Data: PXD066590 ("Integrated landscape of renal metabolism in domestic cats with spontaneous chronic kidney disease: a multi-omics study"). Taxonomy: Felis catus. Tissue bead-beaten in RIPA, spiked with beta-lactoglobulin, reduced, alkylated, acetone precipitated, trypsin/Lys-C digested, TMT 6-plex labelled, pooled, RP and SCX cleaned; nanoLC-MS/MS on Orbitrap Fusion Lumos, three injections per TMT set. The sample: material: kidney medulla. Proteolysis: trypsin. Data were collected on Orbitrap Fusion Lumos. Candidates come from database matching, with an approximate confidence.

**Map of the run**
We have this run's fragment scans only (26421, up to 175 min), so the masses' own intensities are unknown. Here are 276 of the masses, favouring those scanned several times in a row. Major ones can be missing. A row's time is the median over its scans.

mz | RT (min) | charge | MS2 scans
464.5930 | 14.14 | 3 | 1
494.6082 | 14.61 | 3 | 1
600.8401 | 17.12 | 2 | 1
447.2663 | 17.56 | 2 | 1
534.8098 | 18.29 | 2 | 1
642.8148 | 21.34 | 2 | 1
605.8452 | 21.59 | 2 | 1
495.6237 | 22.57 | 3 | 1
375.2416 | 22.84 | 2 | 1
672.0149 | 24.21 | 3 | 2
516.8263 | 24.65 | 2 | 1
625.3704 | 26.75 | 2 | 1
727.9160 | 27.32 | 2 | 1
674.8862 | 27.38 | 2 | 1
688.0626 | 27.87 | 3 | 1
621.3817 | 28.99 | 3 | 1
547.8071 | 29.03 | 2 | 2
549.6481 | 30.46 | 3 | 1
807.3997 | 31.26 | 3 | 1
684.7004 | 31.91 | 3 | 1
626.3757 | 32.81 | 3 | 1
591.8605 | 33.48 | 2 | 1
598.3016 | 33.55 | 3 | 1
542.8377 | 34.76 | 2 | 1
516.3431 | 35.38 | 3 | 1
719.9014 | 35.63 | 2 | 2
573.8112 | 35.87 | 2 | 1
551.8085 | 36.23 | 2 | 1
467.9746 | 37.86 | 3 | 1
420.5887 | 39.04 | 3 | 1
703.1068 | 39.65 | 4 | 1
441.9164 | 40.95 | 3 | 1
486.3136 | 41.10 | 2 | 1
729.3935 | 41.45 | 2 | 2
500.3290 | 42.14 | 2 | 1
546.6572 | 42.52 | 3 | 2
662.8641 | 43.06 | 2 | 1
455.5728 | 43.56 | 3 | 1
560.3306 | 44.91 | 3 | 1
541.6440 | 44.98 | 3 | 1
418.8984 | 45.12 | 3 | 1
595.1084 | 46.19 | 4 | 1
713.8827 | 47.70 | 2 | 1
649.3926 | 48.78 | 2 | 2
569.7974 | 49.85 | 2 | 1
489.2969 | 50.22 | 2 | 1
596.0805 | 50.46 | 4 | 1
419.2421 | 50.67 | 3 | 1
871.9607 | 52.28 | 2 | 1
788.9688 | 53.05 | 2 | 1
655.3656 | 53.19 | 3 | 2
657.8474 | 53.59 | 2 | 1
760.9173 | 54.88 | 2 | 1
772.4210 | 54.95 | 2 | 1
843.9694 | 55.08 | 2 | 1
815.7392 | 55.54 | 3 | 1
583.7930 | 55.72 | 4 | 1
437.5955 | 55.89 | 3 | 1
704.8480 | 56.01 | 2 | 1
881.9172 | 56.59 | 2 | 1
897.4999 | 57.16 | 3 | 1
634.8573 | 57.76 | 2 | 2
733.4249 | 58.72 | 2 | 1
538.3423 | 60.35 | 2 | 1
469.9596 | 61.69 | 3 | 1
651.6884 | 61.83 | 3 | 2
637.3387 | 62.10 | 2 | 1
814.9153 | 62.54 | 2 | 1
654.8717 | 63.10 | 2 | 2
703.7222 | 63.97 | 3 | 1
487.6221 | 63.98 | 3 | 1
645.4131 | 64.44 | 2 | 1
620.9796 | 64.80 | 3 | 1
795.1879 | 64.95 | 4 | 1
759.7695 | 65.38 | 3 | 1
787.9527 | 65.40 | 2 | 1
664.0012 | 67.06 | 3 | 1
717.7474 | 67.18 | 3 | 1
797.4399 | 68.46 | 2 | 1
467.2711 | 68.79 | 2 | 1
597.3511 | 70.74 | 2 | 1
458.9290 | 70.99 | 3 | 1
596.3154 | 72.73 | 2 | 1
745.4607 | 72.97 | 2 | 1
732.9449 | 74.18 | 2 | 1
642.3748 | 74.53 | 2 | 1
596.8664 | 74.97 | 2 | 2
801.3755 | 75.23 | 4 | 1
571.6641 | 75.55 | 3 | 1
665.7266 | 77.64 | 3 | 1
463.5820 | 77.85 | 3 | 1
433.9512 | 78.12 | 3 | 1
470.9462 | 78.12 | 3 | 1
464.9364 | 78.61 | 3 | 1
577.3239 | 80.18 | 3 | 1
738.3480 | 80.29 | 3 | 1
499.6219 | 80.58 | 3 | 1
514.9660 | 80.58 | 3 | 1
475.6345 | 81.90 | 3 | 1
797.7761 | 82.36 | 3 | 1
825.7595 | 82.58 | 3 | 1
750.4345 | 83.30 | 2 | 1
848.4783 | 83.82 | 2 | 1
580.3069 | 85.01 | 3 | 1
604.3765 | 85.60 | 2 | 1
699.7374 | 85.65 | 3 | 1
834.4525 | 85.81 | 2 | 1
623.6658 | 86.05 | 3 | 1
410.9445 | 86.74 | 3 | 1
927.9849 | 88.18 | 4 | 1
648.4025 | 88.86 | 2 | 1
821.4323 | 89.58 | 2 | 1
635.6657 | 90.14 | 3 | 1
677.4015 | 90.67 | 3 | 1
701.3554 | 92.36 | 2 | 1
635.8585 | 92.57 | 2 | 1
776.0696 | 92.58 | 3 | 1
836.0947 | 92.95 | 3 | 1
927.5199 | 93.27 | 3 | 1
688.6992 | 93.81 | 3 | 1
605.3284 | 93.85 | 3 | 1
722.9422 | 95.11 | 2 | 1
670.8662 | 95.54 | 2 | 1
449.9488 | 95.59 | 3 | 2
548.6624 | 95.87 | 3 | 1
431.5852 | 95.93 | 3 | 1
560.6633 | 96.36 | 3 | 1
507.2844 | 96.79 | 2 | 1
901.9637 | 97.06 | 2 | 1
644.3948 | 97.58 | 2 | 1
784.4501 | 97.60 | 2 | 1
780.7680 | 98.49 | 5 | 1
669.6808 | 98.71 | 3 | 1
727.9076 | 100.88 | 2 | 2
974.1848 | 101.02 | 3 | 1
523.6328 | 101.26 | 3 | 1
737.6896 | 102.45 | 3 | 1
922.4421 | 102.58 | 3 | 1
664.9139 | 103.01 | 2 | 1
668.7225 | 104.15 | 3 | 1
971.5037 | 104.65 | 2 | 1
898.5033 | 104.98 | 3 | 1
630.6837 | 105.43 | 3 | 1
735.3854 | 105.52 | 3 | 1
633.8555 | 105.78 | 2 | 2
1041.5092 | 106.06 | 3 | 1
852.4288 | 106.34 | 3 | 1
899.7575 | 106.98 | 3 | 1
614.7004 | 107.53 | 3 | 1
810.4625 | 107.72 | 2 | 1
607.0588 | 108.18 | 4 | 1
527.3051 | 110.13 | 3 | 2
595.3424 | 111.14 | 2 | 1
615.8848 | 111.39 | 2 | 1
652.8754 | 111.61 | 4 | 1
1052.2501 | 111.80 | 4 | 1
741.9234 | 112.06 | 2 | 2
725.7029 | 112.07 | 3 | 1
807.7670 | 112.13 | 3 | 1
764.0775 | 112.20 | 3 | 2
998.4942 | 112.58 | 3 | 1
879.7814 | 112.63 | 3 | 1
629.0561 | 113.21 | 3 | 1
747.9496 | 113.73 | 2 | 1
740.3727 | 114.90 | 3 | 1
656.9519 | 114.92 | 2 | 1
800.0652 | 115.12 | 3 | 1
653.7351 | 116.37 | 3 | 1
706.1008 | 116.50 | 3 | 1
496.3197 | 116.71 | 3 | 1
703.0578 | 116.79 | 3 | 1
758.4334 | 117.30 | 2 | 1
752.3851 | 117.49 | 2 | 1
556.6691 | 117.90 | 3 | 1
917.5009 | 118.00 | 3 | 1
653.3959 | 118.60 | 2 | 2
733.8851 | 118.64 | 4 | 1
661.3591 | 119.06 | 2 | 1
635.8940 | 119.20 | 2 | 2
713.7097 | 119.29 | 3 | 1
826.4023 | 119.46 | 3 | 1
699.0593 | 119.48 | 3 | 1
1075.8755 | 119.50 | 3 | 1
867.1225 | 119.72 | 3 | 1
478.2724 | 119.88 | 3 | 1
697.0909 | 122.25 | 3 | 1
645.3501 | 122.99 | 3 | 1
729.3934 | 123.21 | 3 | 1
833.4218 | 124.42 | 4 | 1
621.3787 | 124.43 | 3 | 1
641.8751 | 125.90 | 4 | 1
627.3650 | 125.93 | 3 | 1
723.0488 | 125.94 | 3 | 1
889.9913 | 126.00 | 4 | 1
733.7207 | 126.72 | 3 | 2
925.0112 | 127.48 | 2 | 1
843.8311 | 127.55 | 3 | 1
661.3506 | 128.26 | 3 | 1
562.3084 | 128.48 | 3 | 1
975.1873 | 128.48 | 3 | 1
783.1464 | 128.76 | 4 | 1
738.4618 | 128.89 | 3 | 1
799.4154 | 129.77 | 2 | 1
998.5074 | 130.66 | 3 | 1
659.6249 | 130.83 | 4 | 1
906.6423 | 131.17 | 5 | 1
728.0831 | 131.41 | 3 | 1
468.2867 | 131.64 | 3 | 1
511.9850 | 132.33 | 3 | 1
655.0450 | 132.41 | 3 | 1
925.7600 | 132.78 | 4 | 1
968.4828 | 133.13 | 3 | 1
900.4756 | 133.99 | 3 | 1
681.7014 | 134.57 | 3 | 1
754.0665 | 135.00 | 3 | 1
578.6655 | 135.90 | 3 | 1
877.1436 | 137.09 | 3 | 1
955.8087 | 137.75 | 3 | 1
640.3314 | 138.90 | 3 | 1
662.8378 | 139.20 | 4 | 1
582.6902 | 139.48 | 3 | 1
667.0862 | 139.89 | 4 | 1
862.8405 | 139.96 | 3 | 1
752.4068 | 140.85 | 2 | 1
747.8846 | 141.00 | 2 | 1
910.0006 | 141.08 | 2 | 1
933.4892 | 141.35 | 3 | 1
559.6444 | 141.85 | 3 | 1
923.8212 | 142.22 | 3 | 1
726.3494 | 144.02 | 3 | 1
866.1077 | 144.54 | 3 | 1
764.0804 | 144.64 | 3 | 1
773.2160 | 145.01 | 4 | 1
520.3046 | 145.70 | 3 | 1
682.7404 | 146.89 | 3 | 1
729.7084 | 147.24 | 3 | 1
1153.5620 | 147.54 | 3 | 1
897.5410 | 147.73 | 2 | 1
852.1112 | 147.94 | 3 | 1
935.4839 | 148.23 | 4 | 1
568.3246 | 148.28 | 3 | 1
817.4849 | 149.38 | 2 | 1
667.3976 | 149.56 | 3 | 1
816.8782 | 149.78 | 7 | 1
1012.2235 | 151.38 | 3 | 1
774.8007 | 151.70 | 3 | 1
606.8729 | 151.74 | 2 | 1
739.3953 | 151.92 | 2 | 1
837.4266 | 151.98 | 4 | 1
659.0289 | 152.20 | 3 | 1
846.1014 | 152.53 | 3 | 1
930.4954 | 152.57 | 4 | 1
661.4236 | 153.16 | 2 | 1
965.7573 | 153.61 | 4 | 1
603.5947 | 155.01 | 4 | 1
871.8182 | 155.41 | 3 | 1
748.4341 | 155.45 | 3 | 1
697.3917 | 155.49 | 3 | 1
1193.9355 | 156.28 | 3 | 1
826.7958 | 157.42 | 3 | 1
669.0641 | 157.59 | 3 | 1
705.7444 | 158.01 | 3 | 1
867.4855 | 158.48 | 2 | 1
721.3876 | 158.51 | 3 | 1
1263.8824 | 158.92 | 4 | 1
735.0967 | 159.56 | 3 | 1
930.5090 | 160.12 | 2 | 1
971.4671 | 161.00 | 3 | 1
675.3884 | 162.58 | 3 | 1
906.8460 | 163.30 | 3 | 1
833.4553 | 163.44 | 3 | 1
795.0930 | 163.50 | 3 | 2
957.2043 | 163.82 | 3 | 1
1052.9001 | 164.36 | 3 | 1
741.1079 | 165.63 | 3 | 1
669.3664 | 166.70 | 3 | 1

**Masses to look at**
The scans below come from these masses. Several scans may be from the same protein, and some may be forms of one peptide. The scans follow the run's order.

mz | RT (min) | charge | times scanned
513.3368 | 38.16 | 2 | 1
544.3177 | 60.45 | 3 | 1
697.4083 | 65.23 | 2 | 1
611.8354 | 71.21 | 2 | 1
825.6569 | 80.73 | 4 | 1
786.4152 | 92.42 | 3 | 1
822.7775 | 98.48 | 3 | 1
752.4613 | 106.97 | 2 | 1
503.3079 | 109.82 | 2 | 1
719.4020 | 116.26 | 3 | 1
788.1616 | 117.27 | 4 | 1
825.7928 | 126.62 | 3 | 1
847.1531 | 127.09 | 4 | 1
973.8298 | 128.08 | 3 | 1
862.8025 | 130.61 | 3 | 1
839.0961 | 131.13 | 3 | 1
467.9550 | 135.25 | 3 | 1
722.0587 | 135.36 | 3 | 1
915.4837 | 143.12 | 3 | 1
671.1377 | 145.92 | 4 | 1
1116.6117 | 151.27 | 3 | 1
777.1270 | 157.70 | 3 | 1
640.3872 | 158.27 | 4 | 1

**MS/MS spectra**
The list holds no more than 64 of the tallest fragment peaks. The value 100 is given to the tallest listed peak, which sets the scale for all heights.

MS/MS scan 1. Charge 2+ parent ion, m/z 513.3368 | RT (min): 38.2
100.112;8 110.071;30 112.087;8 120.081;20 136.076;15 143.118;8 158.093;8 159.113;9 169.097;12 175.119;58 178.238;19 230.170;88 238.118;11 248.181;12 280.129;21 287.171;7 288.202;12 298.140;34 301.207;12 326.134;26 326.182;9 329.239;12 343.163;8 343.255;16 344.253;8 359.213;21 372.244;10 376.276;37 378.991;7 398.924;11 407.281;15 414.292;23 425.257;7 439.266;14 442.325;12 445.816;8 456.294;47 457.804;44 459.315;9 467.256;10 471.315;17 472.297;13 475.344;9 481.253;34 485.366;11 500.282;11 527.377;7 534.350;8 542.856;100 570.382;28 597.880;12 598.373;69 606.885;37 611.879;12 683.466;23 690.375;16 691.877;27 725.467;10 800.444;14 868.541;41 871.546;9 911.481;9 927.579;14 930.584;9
Match: (+229.16)-AAVVLPAR
Estimated probability: 0.98
Fragment matches: y1 at 175.119, y4 at 456.294, y7 at 725.467, b1 at 301.207, b2 at 372.244, b3 at 471.315, b4 at 570.382, b5 at 683.466, y1-NH3 at 158.093, y3-NH3 at 326.182, y4-NH3 at 439.266, a2 at 344.253, imm(R-NH3) at 112.087, cleaved tag at 230.170

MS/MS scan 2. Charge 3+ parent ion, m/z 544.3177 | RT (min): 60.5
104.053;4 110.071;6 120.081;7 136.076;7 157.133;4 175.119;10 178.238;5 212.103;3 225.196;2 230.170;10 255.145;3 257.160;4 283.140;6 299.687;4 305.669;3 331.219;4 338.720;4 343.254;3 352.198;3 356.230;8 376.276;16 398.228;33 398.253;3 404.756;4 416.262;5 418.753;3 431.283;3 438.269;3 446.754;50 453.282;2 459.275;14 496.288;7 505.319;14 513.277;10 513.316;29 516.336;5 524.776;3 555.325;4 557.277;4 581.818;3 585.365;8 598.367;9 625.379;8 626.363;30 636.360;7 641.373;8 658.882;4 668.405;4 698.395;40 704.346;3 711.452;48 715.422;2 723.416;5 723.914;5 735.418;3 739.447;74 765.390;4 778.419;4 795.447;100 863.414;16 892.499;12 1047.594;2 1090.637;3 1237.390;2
Match: ALGRDLLPPGGAPAGLR
Estimated probability: 0.99
Fragment matches: y1 at 175.119, y4 at 416.262, y5 at 513.316, y5++ at 257.160, y7 at 641.373, y8 at 698.395, y9 at 795.447, y9++ at 398.228, y10 at 892.499, y10++ at 446.754, y15++ at 723.914, b4 at 398.253, b5 at 513.277, b6 at 626.363, b7 at 739.447, b8++ at 418.753, b11 at 1047.594, y5-NH3 at 496.288, y9-NH3 at 778.419, a2 at 157.133, a6 at 598.367, a7 at 711.452, int. PGG at 212.103, int. PGGA at 283.140

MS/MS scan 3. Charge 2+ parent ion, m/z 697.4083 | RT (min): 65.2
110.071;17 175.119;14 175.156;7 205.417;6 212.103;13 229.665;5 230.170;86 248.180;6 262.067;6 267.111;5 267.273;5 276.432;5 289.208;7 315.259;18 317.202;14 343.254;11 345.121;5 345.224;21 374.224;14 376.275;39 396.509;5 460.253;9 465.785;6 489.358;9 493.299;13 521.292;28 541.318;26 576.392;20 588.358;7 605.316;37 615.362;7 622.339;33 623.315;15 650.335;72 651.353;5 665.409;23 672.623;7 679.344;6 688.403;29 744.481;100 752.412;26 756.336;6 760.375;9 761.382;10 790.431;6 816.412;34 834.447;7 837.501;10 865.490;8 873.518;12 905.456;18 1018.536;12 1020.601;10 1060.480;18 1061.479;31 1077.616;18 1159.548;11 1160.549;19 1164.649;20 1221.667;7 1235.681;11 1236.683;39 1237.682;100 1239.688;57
Match: (+229.16)-SGFEPASLK(+229.16)
Estimated probability: 0.99
Fragment matches: y1 at 376.275, y2 at 489.358, y3 at 576.392, y5 at 744.481, y6 at 873.518, y7 at 1020.601, y8 at 1077.616, b1 at 317.202, b2 at 374.224, b3 at 521.292, b4 at 650.335, b7 at 905.456, b8 at 1018.536, a1 at 289.208, a3 at 493.299, a4 at 622.339, p-H2O++ at 688.403, cleaved tag at 230.170
Probably co-isolated: (+229.16)-IM(+15.99)DPNIVGNEHYDVAR (3+), giving y1 at 175.119, y3 at 345.224, y4 at 460.253, b3 at 605.316, y5 at 623.315, y6 at 760.375, b5 at 816.412, y9 at 1060.480, y10 at 1159.548

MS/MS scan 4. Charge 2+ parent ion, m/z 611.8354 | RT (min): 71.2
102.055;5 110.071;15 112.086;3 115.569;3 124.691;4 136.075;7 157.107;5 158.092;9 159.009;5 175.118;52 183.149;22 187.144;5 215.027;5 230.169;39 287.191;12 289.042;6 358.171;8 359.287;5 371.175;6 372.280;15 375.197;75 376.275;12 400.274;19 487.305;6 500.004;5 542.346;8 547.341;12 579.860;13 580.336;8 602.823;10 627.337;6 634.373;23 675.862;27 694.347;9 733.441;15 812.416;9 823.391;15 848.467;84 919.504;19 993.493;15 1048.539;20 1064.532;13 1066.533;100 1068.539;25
Match: (+229.16)-GLFSVDAER
Estimated probability: 0.99
Fragment matches: y1 at 175.118, y3 at 375.197, y7 at 823.391, b1 at 287.191, b2 at 400.274, b3 at 547.341, b4 at 634.373, b5 at 733.441, b6 at 848.467, b7 at 919.504, b8 at 1048.539, y1-H2O at 157.107, y1-NH3 at 158.092, y3-NH3 at 358.171, a2 at 372.280, p-H2O++ at 602.823, imm(E) at 102.055, imm(R-NH3) at 112.086, cleaved tag at 230.169

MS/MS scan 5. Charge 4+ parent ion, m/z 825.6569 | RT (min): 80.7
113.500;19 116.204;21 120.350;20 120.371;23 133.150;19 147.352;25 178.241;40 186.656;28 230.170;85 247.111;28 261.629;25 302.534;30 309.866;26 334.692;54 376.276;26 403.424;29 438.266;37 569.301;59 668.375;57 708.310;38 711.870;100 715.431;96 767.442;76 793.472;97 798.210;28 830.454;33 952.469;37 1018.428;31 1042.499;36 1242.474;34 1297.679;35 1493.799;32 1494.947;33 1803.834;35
Match: (+229.16)-HAMVVC(+57.02)QNTDDTYIPLNHMDPNQK(+229.16)
Estimated probability: 0.90
Fragment matches: y1 at 376.276, y4 at 715.431, y5 at 830.454, y10++ at 711.870, b2 at 438.266, b3 at 569.301, b4 at 668.375, b4++ at 334.692, b5 at 767.442, int. PLNHMD at 708.310, cleaved tag at 230.170

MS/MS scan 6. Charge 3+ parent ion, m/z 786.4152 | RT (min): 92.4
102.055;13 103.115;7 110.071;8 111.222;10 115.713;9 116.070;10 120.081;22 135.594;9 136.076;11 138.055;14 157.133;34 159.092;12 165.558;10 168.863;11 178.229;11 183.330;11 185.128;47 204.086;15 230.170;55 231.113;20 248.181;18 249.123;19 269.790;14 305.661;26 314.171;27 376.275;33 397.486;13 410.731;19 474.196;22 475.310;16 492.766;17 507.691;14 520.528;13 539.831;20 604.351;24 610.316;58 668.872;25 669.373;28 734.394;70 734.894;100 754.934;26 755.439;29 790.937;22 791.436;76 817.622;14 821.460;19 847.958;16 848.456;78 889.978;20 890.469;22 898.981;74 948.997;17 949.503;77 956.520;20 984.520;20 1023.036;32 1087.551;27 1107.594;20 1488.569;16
Match: IAEFTTNLMEEEEK(+229.16)SK(+229.16)
Estimated probability: 0.99
Fragment matches: y1 at 376.275, y4++ at 475.310, y5++ at 539.831, y6++ at 604.351, y7++ at 668.872, y8++ at 734.394, y9++ at 790.937, y10++ at 847.958, y12++ at 948.997, b2 at 185.128, b3 at 314.171, b8 at 890.469, y11-NH3++ at 889.978, a2 at 157.133, imm(E) at 102.055, imm(F) at 120.081, cleaved tag at 230.170, y7++ 13C at 669.373, y8++ 13C at 734.894

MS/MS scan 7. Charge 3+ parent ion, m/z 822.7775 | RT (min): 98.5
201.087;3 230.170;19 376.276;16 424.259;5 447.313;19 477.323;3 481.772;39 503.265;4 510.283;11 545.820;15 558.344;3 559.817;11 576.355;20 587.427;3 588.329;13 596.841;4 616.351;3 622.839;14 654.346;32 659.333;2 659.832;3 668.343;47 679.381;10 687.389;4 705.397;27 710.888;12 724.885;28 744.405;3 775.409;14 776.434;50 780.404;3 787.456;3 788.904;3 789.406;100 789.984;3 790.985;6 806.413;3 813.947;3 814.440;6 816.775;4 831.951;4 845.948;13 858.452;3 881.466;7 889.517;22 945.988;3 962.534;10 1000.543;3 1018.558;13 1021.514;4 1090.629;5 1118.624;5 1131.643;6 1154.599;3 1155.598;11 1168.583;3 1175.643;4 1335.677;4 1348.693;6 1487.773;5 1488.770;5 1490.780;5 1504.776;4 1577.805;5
Match: (+229.16)-K(+229.16)MEDGVGC(+57.02)LEIAEEAK(+229.16)
Estimated probability: 0.99
Fragment matches: y1 at 376.276, y2 at 447.313, y3 at 576.355, y4 at 705.397, y5 at 776.434, y6 at 889.517, y7 at 1018.558, y8 at 1131.643, y10 at 1348.693, y12 at 1504.776, b1 at 587.427, b3++ at 424.259, b4 at 962.534, b4++ at 481.772, b5++ at 510.283, b6 at 1118.624, b6++ at 559.817, b7 at 1175.643, b7++ at 588.329, b8 at 1335.677, b8++ at 668.343, b9++ at 724.885, b10 at 1577.805, b10++ at 789.406, b11++ at 845.948, b12++ at 881.466, b13++ at 945.988, y3-H2O at 558.344, y4-H2O at 687.389, y7-H2O at 1000.543, y12-NH3 at 1487.773, b8-H2O++ at 659.333, b8-NH3++ at 659.832, b10-H2O++ at 780.404, a6 at 1090.629, p-H2O+++ at 816.775, int. AE at 201.087, cleaved tag at 230.170, y12-NH3 13C at 1488.770

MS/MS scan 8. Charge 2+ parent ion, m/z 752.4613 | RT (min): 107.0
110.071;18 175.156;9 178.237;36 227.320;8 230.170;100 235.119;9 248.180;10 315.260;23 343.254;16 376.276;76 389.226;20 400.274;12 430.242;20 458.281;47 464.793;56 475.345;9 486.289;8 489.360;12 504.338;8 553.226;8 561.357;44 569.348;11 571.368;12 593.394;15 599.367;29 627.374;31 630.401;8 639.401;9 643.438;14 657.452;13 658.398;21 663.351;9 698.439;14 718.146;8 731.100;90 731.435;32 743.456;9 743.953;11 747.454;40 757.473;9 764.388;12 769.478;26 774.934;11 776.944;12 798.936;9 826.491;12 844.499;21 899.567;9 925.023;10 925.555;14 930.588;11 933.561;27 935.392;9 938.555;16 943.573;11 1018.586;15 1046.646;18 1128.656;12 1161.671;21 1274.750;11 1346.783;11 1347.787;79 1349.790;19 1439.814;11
Match: (+229.16)-LDLSVSVGQK(+229.16)
Estimated probability: 0.99
Fragment matches: y1 at 376.276, y2 at 504.338, y3 at 561.357, y5 at 747.454, y7 at 933.561, y8 at 1046.646, y9 at 1161.671, b1 at 343.254, b2 at 458.281, b3 at 571.368, b4 at 658.398, b5 at 757.473, b6 at 844.499, b7 at 943.573, b9 at 1128.656, b6-H2O at 826.491, b7-H2O at 925.555, a1 at 315.260, a4 at 630.401, p-H2O++ at 743.456, p-NH3++ at 743.953, cleaved tag at 230.170

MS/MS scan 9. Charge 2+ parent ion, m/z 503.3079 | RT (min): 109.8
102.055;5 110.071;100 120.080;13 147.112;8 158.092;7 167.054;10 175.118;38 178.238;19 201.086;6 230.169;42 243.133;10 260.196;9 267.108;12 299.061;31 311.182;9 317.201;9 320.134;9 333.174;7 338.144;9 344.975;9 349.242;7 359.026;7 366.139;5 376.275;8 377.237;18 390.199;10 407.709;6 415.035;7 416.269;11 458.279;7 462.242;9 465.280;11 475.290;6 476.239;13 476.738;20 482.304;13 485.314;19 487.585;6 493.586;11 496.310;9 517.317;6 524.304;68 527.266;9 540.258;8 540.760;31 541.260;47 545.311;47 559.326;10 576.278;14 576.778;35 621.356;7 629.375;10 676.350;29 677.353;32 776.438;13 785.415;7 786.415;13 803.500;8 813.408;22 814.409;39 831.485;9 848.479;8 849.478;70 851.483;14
Match: no confident match

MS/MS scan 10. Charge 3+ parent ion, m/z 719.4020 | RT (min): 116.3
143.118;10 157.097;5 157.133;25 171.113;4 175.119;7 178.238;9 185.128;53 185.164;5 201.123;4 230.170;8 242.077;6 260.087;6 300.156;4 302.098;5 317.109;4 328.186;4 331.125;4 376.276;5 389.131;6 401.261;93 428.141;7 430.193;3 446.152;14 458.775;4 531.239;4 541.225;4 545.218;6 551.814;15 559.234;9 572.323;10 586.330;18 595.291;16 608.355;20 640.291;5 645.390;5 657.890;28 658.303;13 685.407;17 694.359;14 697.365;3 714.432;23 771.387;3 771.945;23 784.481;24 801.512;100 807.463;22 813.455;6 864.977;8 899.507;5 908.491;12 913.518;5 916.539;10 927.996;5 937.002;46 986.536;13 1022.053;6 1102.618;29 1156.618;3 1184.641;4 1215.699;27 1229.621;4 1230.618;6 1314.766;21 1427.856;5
Match: IAVGSDADIVIWDPK(+229.16)ATR
Estimated probability: 0.99
Fragment matches: y1 at 175.119, y5 at 801.512, y5++ at 401.261, y6 at 916.539, y6++ at 458.775, y7 at 1102.618, y7++ at 551.814, y8 at 1215.699, y8++ at 608.355, y9 at 1314.766, y9++ at 657.890, y10 at 1427.856, y10++ at 714.432, y11++ at 771.945, y12++ at 807.463, y13++ at 864.977, y14++ at 908.491, y15++ at 937.002, y16++ at 986.536, y17++ at 1022.053, b2 at 185.128, y5-NH3 at 784.481, y6-NH3 at 899.507, y15-H2O++ at 927.996, a2 at 157.133, int. AV-CO at 143.118, int. VG at 157.097, int. AV at 171.113, int. GSD-H2O at 242.077, int. GSD at 260.087, int. ADI at 300.156, int. DAD at 302.098, int. DIV at 328.186, int. GSDA at 331.125, int. SDAD at 389.131, cleaved tag at 230.170

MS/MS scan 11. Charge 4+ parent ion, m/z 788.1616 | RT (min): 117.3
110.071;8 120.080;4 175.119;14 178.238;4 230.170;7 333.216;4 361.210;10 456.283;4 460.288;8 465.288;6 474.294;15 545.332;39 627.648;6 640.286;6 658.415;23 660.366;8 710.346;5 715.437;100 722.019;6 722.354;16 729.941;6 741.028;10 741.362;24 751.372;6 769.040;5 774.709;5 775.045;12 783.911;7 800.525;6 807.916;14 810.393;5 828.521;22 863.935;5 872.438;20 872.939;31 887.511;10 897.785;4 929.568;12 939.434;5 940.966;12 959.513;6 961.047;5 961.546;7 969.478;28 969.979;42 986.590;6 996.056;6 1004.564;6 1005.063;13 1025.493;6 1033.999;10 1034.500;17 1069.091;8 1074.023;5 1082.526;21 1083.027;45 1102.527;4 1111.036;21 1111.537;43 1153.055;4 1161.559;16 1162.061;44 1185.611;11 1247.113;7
Match: (+229.16)-MLALGITGPEGHELC(+57.02)RPEAVEAEATLR
Estimated probability: 0.99
Fragment matches: y1 at 175.119, y4 at 460.288, y6 at 660.366, y9 at 959.513, y11 at 1185.611, y13++ at 751.372, y14++ at 807.916, y15++ at 872.438, y16++ at 940.966, y16+++ at 627.648, y17++ at 969.478, y18++ at 1033.999, y19++ at 1082.526, y19+++ at 722.019, y20++ at 1111.036, y20+++ at 741.028, y21++ at 1161.559, y21+++ at 774.709, b1 at 361.210, b2 at 474.294, b3 at 545.332, b4 at 658.415, b5 at 715.437, b6 at 828.521, b7 at 929.568, b8 at 986.590, y18-NH3++ at 1025.493, y20-NH3++ at 1102.527, y21-NH3++ at 1153.055, b2-H2O at 456.283, a1 at 333.216, a6 at 800.525, p-NH3++++ at 783.911, imm(H) at 110.071, cleaved tag at 230.170, y20+++ 13C at 741.362, y21+++ 13C at 775.045, y15++ 13C at 872.939, y17++ 13C at 969.979, y18++ 13C at 1034.500, y19++ 13C at 1083.027, y20++ 13C at 1111.537

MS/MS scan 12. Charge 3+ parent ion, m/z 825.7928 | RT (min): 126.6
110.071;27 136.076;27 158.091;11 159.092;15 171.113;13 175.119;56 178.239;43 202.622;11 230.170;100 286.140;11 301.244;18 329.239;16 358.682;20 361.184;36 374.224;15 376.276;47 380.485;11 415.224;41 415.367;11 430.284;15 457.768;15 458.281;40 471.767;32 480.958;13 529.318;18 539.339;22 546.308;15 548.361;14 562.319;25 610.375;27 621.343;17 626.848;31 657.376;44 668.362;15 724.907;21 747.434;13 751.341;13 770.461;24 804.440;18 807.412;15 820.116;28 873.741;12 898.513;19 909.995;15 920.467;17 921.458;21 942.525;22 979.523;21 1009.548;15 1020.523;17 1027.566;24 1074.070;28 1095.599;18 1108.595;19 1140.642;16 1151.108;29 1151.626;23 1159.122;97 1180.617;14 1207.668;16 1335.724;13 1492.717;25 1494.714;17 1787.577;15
Match: (+229.16)-VEAQLQELQVK(+229.16)FNEGER
Estimated probability: 0.99
Fragment matches: y1 at 175.119, y3 at 361.184, y6 at 751.341, y7 at 1108.595, y8 at 1207.668, y9 at 1335.724, y9++ at 668.362, y10++ at 724.907, y13++ at 909.995, y15++ at 1009.548, y16++ at 1074.070, b1 at 329.239, b2 at 458.281, b3 at 529.318, b4 at 657.376, b5 at 770.461, b6 at 898.513, b7 at 1027.566, b8 at 1140.642, y1-NH3 at 158.091, a1 at 301.244, a2 at 430.284, p-NH3+++ at 820.116, cleaved tag at 230.170

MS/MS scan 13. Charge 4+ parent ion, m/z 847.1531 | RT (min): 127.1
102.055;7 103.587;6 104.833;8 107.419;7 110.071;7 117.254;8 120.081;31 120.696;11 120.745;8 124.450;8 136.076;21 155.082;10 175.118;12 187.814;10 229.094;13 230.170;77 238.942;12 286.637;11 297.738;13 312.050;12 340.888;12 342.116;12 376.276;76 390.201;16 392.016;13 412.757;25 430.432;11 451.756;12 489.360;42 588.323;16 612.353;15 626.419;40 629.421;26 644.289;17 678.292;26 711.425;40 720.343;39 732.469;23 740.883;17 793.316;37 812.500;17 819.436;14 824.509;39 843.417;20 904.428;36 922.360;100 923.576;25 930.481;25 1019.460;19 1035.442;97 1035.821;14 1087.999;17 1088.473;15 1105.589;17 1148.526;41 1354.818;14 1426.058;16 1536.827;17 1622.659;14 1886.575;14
Match: (+229.16)-C(+57.02)AGC(+57.02)DELIFSNEYTQAENQNWHLK(+229.16)
Estimated probability: 0.90
Fragment matches: y1 at 376.276, y2 at 489.360, y3 at 626.419, y4 at 812.500, b1 at 390.201, b4 at 678.292, b5 at 793.316, b6 at 922.360, b7 at 1035.442, b8 at 1148.526, imm(E) at 102.055, imm(H) at 110.071, imm(F) at 120.081, imm(Y) at 136.076, cleaved tag at 230.170

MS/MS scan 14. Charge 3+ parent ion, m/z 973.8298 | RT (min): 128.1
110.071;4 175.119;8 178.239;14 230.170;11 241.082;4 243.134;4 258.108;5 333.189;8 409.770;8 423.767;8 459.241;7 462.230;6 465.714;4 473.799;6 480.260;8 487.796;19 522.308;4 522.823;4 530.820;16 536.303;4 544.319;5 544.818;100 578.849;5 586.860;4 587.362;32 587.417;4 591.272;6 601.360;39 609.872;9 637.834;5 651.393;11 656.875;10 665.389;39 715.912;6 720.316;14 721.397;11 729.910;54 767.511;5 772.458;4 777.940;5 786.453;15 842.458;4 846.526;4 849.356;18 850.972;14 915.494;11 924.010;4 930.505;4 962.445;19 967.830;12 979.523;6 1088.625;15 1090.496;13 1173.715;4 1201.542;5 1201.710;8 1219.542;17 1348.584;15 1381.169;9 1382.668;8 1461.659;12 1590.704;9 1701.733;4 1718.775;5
Match: (+229.16)-K(+229.16)MQQNIQELEEQLEEEESAR
Estimated probability: 0.99
Fragment matches: y1 at 175.119, y3 at 333.189, y4 at 462.230, y5 at 591.272, y6 at 720.316, y7 at 849.356, y8 at 962.445, y9 at 1090.496, y10 at 1219.542, y11 at 1348.584, y12 at 1461.659, y13 at 1590.704, y14 at 1718.775, b3 at 846.526, b3++ at 423.767, b4++ at 487.796, b5 at 1088.625, b5++ at 544.818, b6 at 1201.710, b6++ at 601.360, b7++ at 665.389, b8++ at 729.910, b9++ at 786.453, b10++ at 850.972, b11++ at 915.494, b12++ at 979.523, y10-H2O at 1201.542, y14-NH3 at 1701.733, b5-NH3++ at 536.303, b7-NH3++ at 656.875, b8-NH3++ at 721.397, b9-NH3++ at 777.940, b10-NH3++ at 842.458, a6 at 1173.715, p-H2O+++ at 967.830, int. EL at 243.134, int. QE at 258.108, cleaved tag at 230.170

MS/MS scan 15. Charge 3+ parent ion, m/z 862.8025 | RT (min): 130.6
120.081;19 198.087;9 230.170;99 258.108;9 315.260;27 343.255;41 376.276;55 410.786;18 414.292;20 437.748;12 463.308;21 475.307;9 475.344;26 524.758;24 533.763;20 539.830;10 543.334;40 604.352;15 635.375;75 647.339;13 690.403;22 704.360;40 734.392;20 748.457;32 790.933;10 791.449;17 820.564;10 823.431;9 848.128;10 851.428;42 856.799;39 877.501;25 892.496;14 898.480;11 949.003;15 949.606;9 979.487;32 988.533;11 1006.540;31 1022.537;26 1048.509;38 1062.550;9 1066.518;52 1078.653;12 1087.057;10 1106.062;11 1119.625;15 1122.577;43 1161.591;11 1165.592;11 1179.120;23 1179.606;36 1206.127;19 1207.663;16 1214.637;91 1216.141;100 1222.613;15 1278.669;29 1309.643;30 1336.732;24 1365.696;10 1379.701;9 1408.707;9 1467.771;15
Against scan 6, this peptide measures about 229.16 Da heavier. The peaks in common include that scan's y1, y4++, y5++, y6++, y8++, y9++ and y12++. Moved by the same mass: that scan's b2 to 414.292, b3 to 543.334, b8 to 1119.625.
Match: (+229.16)-IAEFTTNLMEEEEK(+229.16)SK(+229.16)
Estimated probability: 0.99
Fragment matches: y1 at 376.276, y2 at 463.308, y3 at 820.564, y3++ at 410.786, y4 at 949.606, y4++ at 475.307, y5 at 1078.653, y5++ at 539.830, y6++ at 604.352, y7 at 1336.732, y8 at 1467.771, y8++ at 734.392, y9++ at 790.933, y11++ at 898.480, y12++ at 949.003, y13++ at 1022.537, y14++ at 1087.057, y15++ at 1122.577, b1 at 343.255, b2 at 414.292, b3 at 543.334, b4 at 690.403, b5 at 791.449, b6 at 892.496, b7 at 1006.540, b8 at 1119.625, b10 at 1379.701, b14++ at 1062.550, b15++ at 1106.062, b7-H2O at 988.533, a1 at 315.260, p-H2O+++ at 856.799, imm(F) at 120.081, cleaved tag at 230.170
Probably co-isolated: (+229.16)-LC(+57.02)GSGFQSIVSGC(+57.02)QEIC(+57.02)VK(+229.16) (3+), giving y2 at 475.344, y3 at 635.375, b4 at 647.339, b5 at 704.360, y4 at 748.457, b6 at 851.428, y5 at 877.501, b7 at 979.487, b8 at 1066.518, y7 at 1165.592, b9 at 1179.606, y8 at 1222.613, b10 at 1278.669, y9 at 1309.643, b11 at 1365.696, y10 at 1408.707

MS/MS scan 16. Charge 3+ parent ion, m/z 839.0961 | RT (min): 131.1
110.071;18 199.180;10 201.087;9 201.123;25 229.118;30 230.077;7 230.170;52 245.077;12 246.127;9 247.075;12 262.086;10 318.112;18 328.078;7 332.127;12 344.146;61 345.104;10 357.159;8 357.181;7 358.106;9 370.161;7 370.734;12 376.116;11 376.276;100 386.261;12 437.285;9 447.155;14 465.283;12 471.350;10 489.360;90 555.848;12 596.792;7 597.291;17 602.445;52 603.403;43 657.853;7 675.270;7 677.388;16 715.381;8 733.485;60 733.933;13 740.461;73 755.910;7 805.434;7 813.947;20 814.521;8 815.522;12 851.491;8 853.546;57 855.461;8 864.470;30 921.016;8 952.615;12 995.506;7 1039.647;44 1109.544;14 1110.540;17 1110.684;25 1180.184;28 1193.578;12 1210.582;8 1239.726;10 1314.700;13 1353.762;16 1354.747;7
Match: VEDMAELTC(+57.02)LNEASVLHNLK(+229.16)
Estimated probability: 0.99
Fragment matches: y1 at 376.276, y2 at 489.360, y3 at 603.403, y4 at 740.461, y4++ at 370.734, y5 at 853.546, y6 at 952.615, y7 at 1039.647, y8 at 1110.684, y8++ at 555.848, y9 at 1239.726, y10 at 1353.762, y10++ at 677.388, y11++ at 733.933, y12++ at 813.947, y13++ at 864.470, y14++ at 921.016, b2 at 229.118, b3 at 344.146, b6 at 675.270, y2-H2O at 471.350, y12-NH3++ at 805.434, y13-H2O++ at 855.461, a2 at 201.123, int. AE at 201.087, int. ED at 245.077, int. DM at 247.075, int. TC(+57.02) at 262.086, int. DMA at 318.112, int. MAE at 332.127, int. EDM-H2O at 358.106, int. EDM at 376.116, int. EDMA at 447.155, imm(H) at 110.071, cleaved tag at 230.170

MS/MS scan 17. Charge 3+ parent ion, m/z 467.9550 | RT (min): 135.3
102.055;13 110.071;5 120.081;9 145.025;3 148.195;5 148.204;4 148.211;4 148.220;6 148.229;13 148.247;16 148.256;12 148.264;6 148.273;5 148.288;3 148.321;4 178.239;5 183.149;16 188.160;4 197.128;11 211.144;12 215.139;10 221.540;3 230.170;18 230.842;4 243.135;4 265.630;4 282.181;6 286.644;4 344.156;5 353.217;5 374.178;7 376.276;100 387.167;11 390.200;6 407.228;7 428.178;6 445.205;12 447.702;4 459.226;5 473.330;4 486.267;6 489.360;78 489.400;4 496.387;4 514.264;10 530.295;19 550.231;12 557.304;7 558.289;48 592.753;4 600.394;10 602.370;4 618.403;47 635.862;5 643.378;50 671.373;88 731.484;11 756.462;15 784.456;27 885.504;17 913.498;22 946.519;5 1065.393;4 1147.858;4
Match: none found

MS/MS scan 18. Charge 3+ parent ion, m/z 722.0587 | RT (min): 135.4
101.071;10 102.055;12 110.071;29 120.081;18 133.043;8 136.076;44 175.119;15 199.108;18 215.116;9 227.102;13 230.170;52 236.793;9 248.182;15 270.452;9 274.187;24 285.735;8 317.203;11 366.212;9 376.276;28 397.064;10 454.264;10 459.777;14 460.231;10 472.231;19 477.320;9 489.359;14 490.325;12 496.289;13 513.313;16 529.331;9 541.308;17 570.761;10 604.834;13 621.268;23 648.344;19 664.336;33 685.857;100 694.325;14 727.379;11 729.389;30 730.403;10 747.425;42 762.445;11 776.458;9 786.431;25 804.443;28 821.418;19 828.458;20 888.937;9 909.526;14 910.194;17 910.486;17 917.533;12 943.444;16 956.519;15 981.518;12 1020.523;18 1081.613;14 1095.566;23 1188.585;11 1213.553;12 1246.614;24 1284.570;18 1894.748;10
Match: (+229.16)-LFQEYANLQVSEPQIR
Estimated probability: 0.99
Fragment matches: y1 at 175.119, y4 at 513.313, y6 at 729.389, y7 at 828.458, y8 at 956.519, b2 at 490.325, b4 at 747.425, b5 at 910.486, b6 at 981.518, b7 at 1095.566, y4-NH3 at 496.289, b4-NH3 at 730.403, imm(Q) at 101.071, imm(E) at 102.055, imm(F) at 120.081, imm(Y) at 136.076, cleaved tag at 230.170

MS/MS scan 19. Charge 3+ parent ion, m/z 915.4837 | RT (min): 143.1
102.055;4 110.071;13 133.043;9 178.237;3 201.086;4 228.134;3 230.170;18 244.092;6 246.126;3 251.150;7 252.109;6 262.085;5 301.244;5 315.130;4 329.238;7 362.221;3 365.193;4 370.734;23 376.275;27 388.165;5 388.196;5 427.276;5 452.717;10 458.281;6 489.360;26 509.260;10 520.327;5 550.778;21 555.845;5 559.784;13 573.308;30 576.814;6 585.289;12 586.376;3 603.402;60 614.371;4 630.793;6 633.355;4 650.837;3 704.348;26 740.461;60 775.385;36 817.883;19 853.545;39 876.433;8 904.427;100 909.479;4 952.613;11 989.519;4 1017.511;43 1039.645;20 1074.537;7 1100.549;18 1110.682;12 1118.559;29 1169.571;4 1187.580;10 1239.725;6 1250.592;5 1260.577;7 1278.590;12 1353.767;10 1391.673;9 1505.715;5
Compared with scan 16, the neutral mass is about 229.16 Da heavier. Shared peaks include that scan's y4++, y5, y6, y7, y8, y8++, y9 and y10. Moved by the same mass: that scan's b2 to 458.281, b3 to 573.308, b6 to 904.427.
Match: (+229.16)-VEDMAELTC(+57.02)LNEASVLHNLK(+229.16)
Estimated probability: 0.99
Fragment matches: y1 at 376.275, y2 at 489.360, y3 at 603.402, y4 at 740.461, y4++ at 370.734, y5 at 853.545, y5++ at 427.276, y6 at 952.613, y7 at 1039.645, y7++ at 520.327, y8 at 1110.682, y8++ at 555.845, y9 at 1239.725, y10 at 1353.767, b1 at 329.238, b2 at 458.281, b3 at 573.308, b4 at 704.348, b5 at 775.385, b6 at 904.427, b7 at 1017.511, b8 at 1118.559, b9 at 1278.590, b10 at 1391.673, b11 at 1505.715, y3-NH3 at 586.376, y4-NH3++ at 362.221, b8-H2O at 1100.549, b9-H2O at 1260.577, a1 at 301.244, a6 at 876.433, a7 at 989.519, a9 at 1250.592, p-H2O+++ at 909.479, int. AE at 201.086, int. LN at 228.134, int. NE at 244.092, int. LH at 251.150, int. HN at 252.109, int. TC(+57.02) at 262.085, int. NEA at 315.130, int. LHN at 365.193, int. C(+57.02)LN at 388.165, imm(E) at 102.055, imm(H) at 110.071, imm(C(cam)) at 133.043, cleaved tag at 230.170

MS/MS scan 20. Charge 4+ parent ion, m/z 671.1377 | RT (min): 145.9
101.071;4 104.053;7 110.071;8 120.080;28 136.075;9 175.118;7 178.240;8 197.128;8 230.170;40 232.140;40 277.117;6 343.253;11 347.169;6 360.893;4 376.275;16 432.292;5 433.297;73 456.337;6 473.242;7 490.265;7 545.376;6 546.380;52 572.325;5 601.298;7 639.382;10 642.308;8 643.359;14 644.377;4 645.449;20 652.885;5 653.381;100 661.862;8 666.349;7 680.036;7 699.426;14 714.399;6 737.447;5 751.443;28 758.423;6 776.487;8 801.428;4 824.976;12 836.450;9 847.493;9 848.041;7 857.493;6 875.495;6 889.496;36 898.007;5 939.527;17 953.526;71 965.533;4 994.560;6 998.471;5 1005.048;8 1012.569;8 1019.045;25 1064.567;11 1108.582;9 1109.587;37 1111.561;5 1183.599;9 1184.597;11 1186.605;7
Match: (+229.16)-QAVDASFK(+229.16)PVFEQMVLGK(+229.16)
Estimated probability: 0.99
Fragment matches: y1 at 376.275, y2 at 433.297, y3 at 546.380, y4 at 645.449, y5 at 776.487, b4 at 643.359, b5 at 714.399, b6 at 801.428, b8++ at 653.381, b10++ at 751.443, b11++ at 824.976, b12++ at 889.496, b13++ at 953.526, b14++ at 1019.045, b8-H2O++ at 644.377, int. PV at 197.128, int. FE at 277.117, int. PVFE at 473.242, int. PVFEQ at 601.298, imm(Q) at 101.071, imm(M) at 104.053, imm(F) at 120.080, cleaved tag at 230.170

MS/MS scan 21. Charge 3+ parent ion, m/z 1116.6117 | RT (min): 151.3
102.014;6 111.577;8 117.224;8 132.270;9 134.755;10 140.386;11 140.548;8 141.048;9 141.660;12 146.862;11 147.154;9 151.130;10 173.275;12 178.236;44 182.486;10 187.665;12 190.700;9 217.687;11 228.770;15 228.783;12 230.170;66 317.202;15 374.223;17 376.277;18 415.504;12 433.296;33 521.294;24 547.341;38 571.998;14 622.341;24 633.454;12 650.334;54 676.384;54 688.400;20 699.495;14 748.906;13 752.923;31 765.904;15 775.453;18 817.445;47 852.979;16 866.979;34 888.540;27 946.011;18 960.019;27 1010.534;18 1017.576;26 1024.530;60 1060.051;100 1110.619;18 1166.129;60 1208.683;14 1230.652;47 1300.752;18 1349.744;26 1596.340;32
Relative to scan 3, the neutral mass is about 1954.01 Da heavier. The peaks in common include scan 3's b1, b2, b3, b4 and y1.
Match: (+229.16)-SGFEPASLK(+229.16)EEVGEEAIVELVENGK(+229.16)
Estimated probability: 0.99
Fragment matches: y1 at 376.277, y2 at 433.296, y3 at 547.341, y4 at 676.384, y5 at 775.453, y6 at 888.540, y7 at 1017.576, y10 at 1300.752, y21++ at 1349.744, b1 at 317.202, b2 at 374.223, b3 at 521.294, b4 at 650.334, b9++ at 688.400, b10++ at 752.923, b11++ at 817.445, b12++ at 866.979, b14++ at 960.019, b15++ at 1024.530, b16++ at 1060.051, b18++ at 1166.129, b19++ at 1230.652, a4 at 622.341, p-H2O+++ at 1110.619, cleaved tag at 230.170

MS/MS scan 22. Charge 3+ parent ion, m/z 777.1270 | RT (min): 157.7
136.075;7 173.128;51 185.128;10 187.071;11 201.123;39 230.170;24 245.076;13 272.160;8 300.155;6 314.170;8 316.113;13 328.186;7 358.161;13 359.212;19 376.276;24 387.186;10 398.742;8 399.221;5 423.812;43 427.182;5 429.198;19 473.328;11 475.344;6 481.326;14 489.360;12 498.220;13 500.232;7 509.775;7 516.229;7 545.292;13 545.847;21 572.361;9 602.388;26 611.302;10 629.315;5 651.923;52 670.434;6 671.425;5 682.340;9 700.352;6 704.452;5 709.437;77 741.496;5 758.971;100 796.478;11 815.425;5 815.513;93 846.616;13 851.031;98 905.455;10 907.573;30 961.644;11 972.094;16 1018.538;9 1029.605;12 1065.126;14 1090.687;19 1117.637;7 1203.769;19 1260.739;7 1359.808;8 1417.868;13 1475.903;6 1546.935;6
Match: SLADELALVDVLEDK(+229.16)LK(+229.16)
Estimated probability: 0.99
Fragment matches: y1 at 376.276, y2 at 489.360, y3 at 846.616, y3++ at 423.812, y4 at 961.644, y4++ at 481.326, y5 at 1090.687, y5++ at 545.847, y6 at 1203.769, y6++ at 602.388, y7++ at 651.923, y8 at 1417.868, y8++ at 709.437, y9++ at 758.971, y10++ at 815.513, y11++ at 851.031, y12++ at 907.573, y13++ at 972.094, y14++ at 1029.605, y15++ at 1065.126, b2 at 201.123, b3 at 272.160, b4 at 387.186, b5 at 516.229, b6 at 629.315, b7 at 700.352, b5-H2O at 498.220, b6-H2O at 611.302, b7-H2O at 682.340, a2 at 173.128, int. LA at 185.128, int. AD at 187.071, int. DE at 245.076, int. LAD at 300.155, int. ELA at 314.170, int. ADE at 316.113, int. LVD at 328.186, int. DEL at 358.161, int. ALVD at 399.221, int. LADE at 429.198, cleaved tag at 230.170

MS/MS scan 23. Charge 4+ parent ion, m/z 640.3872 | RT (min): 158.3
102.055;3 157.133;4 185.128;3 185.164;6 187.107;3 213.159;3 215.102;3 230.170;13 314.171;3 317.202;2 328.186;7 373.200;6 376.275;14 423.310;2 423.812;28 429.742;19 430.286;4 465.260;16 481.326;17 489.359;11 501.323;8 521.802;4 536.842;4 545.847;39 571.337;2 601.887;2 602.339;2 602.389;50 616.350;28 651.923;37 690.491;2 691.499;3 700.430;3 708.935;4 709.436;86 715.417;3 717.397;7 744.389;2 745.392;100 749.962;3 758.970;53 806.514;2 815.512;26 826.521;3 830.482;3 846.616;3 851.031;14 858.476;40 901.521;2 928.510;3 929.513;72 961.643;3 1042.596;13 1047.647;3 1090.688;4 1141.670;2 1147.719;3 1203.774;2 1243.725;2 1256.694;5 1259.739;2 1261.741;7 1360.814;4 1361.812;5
Against scan 22, the neutral mass is about 229.16 Da heavier. The peaks in common include that scan's y5++, y6, y6++, y7++, y8++, y9++, y10++ and y11++. Shifted by that mass: that scan's b2 to 430.286, b3 to 501.323, b4 to 616.350, b5 to 745.392, b6 to 858.476.
Match: (+229.16)-SLADELALVDVLEDK(+229.16)LK(+229.16)
Estimated probability: 0.99
Fragment matches: y1 at 376.275, y2 at 489.359, y3 at 846.616, y3++ at 423.812, y4 at 961.643, y4++ at 481.326, y5 at 1090.688, y5++ at 545.847, y6 at 1203.774, y6++ at 602.389, y7++ at 651.923, y8++ at 709.436, y9++ at 758.970, y10++ at 815.512, y11++ at 851.031, b1 at 317.202, b2 at 430.286, b3 at 501.323, b4 at 616.350, b5 at 745.392, b6 at 858.476, b7 at 929.513, b8 at 1042.596, b9 at 1141.670, b10 at 1256.694, y5-H2O++ at 536.842, y8-H2O++ at 700.430, y9-H2O++ at 749.962, y10-H2O++ at 806.514, a5 at 717.397, a6 at 830.482, a7 at 901.521, int. LA-CO at 157.133, int. LA at 185.128, int. LV-CO at 185.164, int. VD-CO at 187.107, int. LV at 213.159, int. VD at 215.102, int. ELA at 314.171, int. LVD at 328.186, int. LEDK(+229.16) at 715.417, imm(E) at 102.055, cleaved tag at 230.170

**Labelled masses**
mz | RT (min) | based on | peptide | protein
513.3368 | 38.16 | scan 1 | (+229.16)-AAVVLPAR | POGLUT2
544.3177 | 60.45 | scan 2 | ALGRDLLPPGGAPAGLR | DPYS
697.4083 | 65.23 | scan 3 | (+229.16)-SGFEPASLK(+229.16) | MYH9
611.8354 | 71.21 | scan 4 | (+229.16)-GLFSVDAER | AMN
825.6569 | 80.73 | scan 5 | (+229.16)-HAMVVC(+57.02)QNTDDTYIPLNHMDPNQK(+229.16) | DHTKD1
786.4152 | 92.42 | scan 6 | IAEFTTNLMEEEEK(+229.16)SK(+229.16) | MYH9
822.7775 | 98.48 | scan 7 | (+229.16)-K(+229.16)MEDGVGC(+57.02)LEIAEEAK(+229.16) | MYH9
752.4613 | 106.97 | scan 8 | (+229.16)-LDLSVSVGQK(+229.16) | CES5A
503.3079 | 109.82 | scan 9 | not assigned | -
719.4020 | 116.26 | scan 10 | IAVGSDADIVIWDPK(+229.16)ATR | DPYS
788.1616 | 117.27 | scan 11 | (+229.16)-MLALGITGPEGHELC(+57.02)RPEAVEAEATLR | DPYS
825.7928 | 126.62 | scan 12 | (+229.16)-VEAQLQELQVK(+229.16)FNEGER | MYH9
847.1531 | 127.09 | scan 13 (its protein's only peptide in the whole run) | (+229.16)-C(+57.02)AGC(+57.02)DELIFSNEYTQAENQNWHLK(+229.16) | TES (rests on one peptide)
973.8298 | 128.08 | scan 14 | (+229.16)-K(+229.16)MQQNIQELEEQLEEEESAR | MYH9
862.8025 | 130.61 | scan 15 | (+229.16)-IAEFTTNLMEEEEK(+229.16)SK(+229.16) | MYH9
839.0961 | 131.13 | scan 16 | VEDMAELTC(+57.02)LNEASVLHNLK(+229.16) | MYH9
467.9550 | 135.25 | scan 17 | not assigned | -
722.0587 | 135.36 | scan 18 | (+229.16)-LFQEYANLQVSEPQIR | POGLUT2
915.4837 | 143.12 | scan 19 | (+229.16)-VEDMAELTC(+57.02)LNEASVLHNLK(+229.16) | MYH9
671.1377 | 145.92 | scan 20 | (+229.16)-QAVDASFK(+229.16)PVFEQMVLGK(+229.16) | UPP1
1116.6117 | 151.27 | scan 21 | (+229.16)-SGFEPASLK(+229.16)EEVGEEAIVELVENGK(+229.16) | MYH9
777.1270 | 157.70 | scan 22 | SLADELALVDVLEDK(+229.16)LK(+229.16) | LDHB
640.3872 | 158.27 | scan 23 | (+229.16)-SLADELALVDVLEDK(+229.16)LK(+229.16) | LDHB

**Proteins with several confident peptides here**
- Scans 1 and 18: 2 peptides of Glycosyl transferase CAP10 domain-containing protein (POGLUT2, A0ABI7WEZ1). These scans cover residues 41-48 and 459-474 of its 527 residues.
- Scans 2, 10 and 11: 3 peptides of Dihydropyrimidinase (DPYS, I4DDA6). These scans cover residues 34-50, 206-232 and 395-412 of its 519 residues.
- Scans 3, 6, 7, 12, 14, 15, 16, 19 and 21: 7 peptides of Myosin-9 (MYH9, A0ABI7YXZ1). These scans cover residues 39-63, 83-102, 961-980, 1022-1037, 1271-1287 and 1393-1408 of its 1981 residues.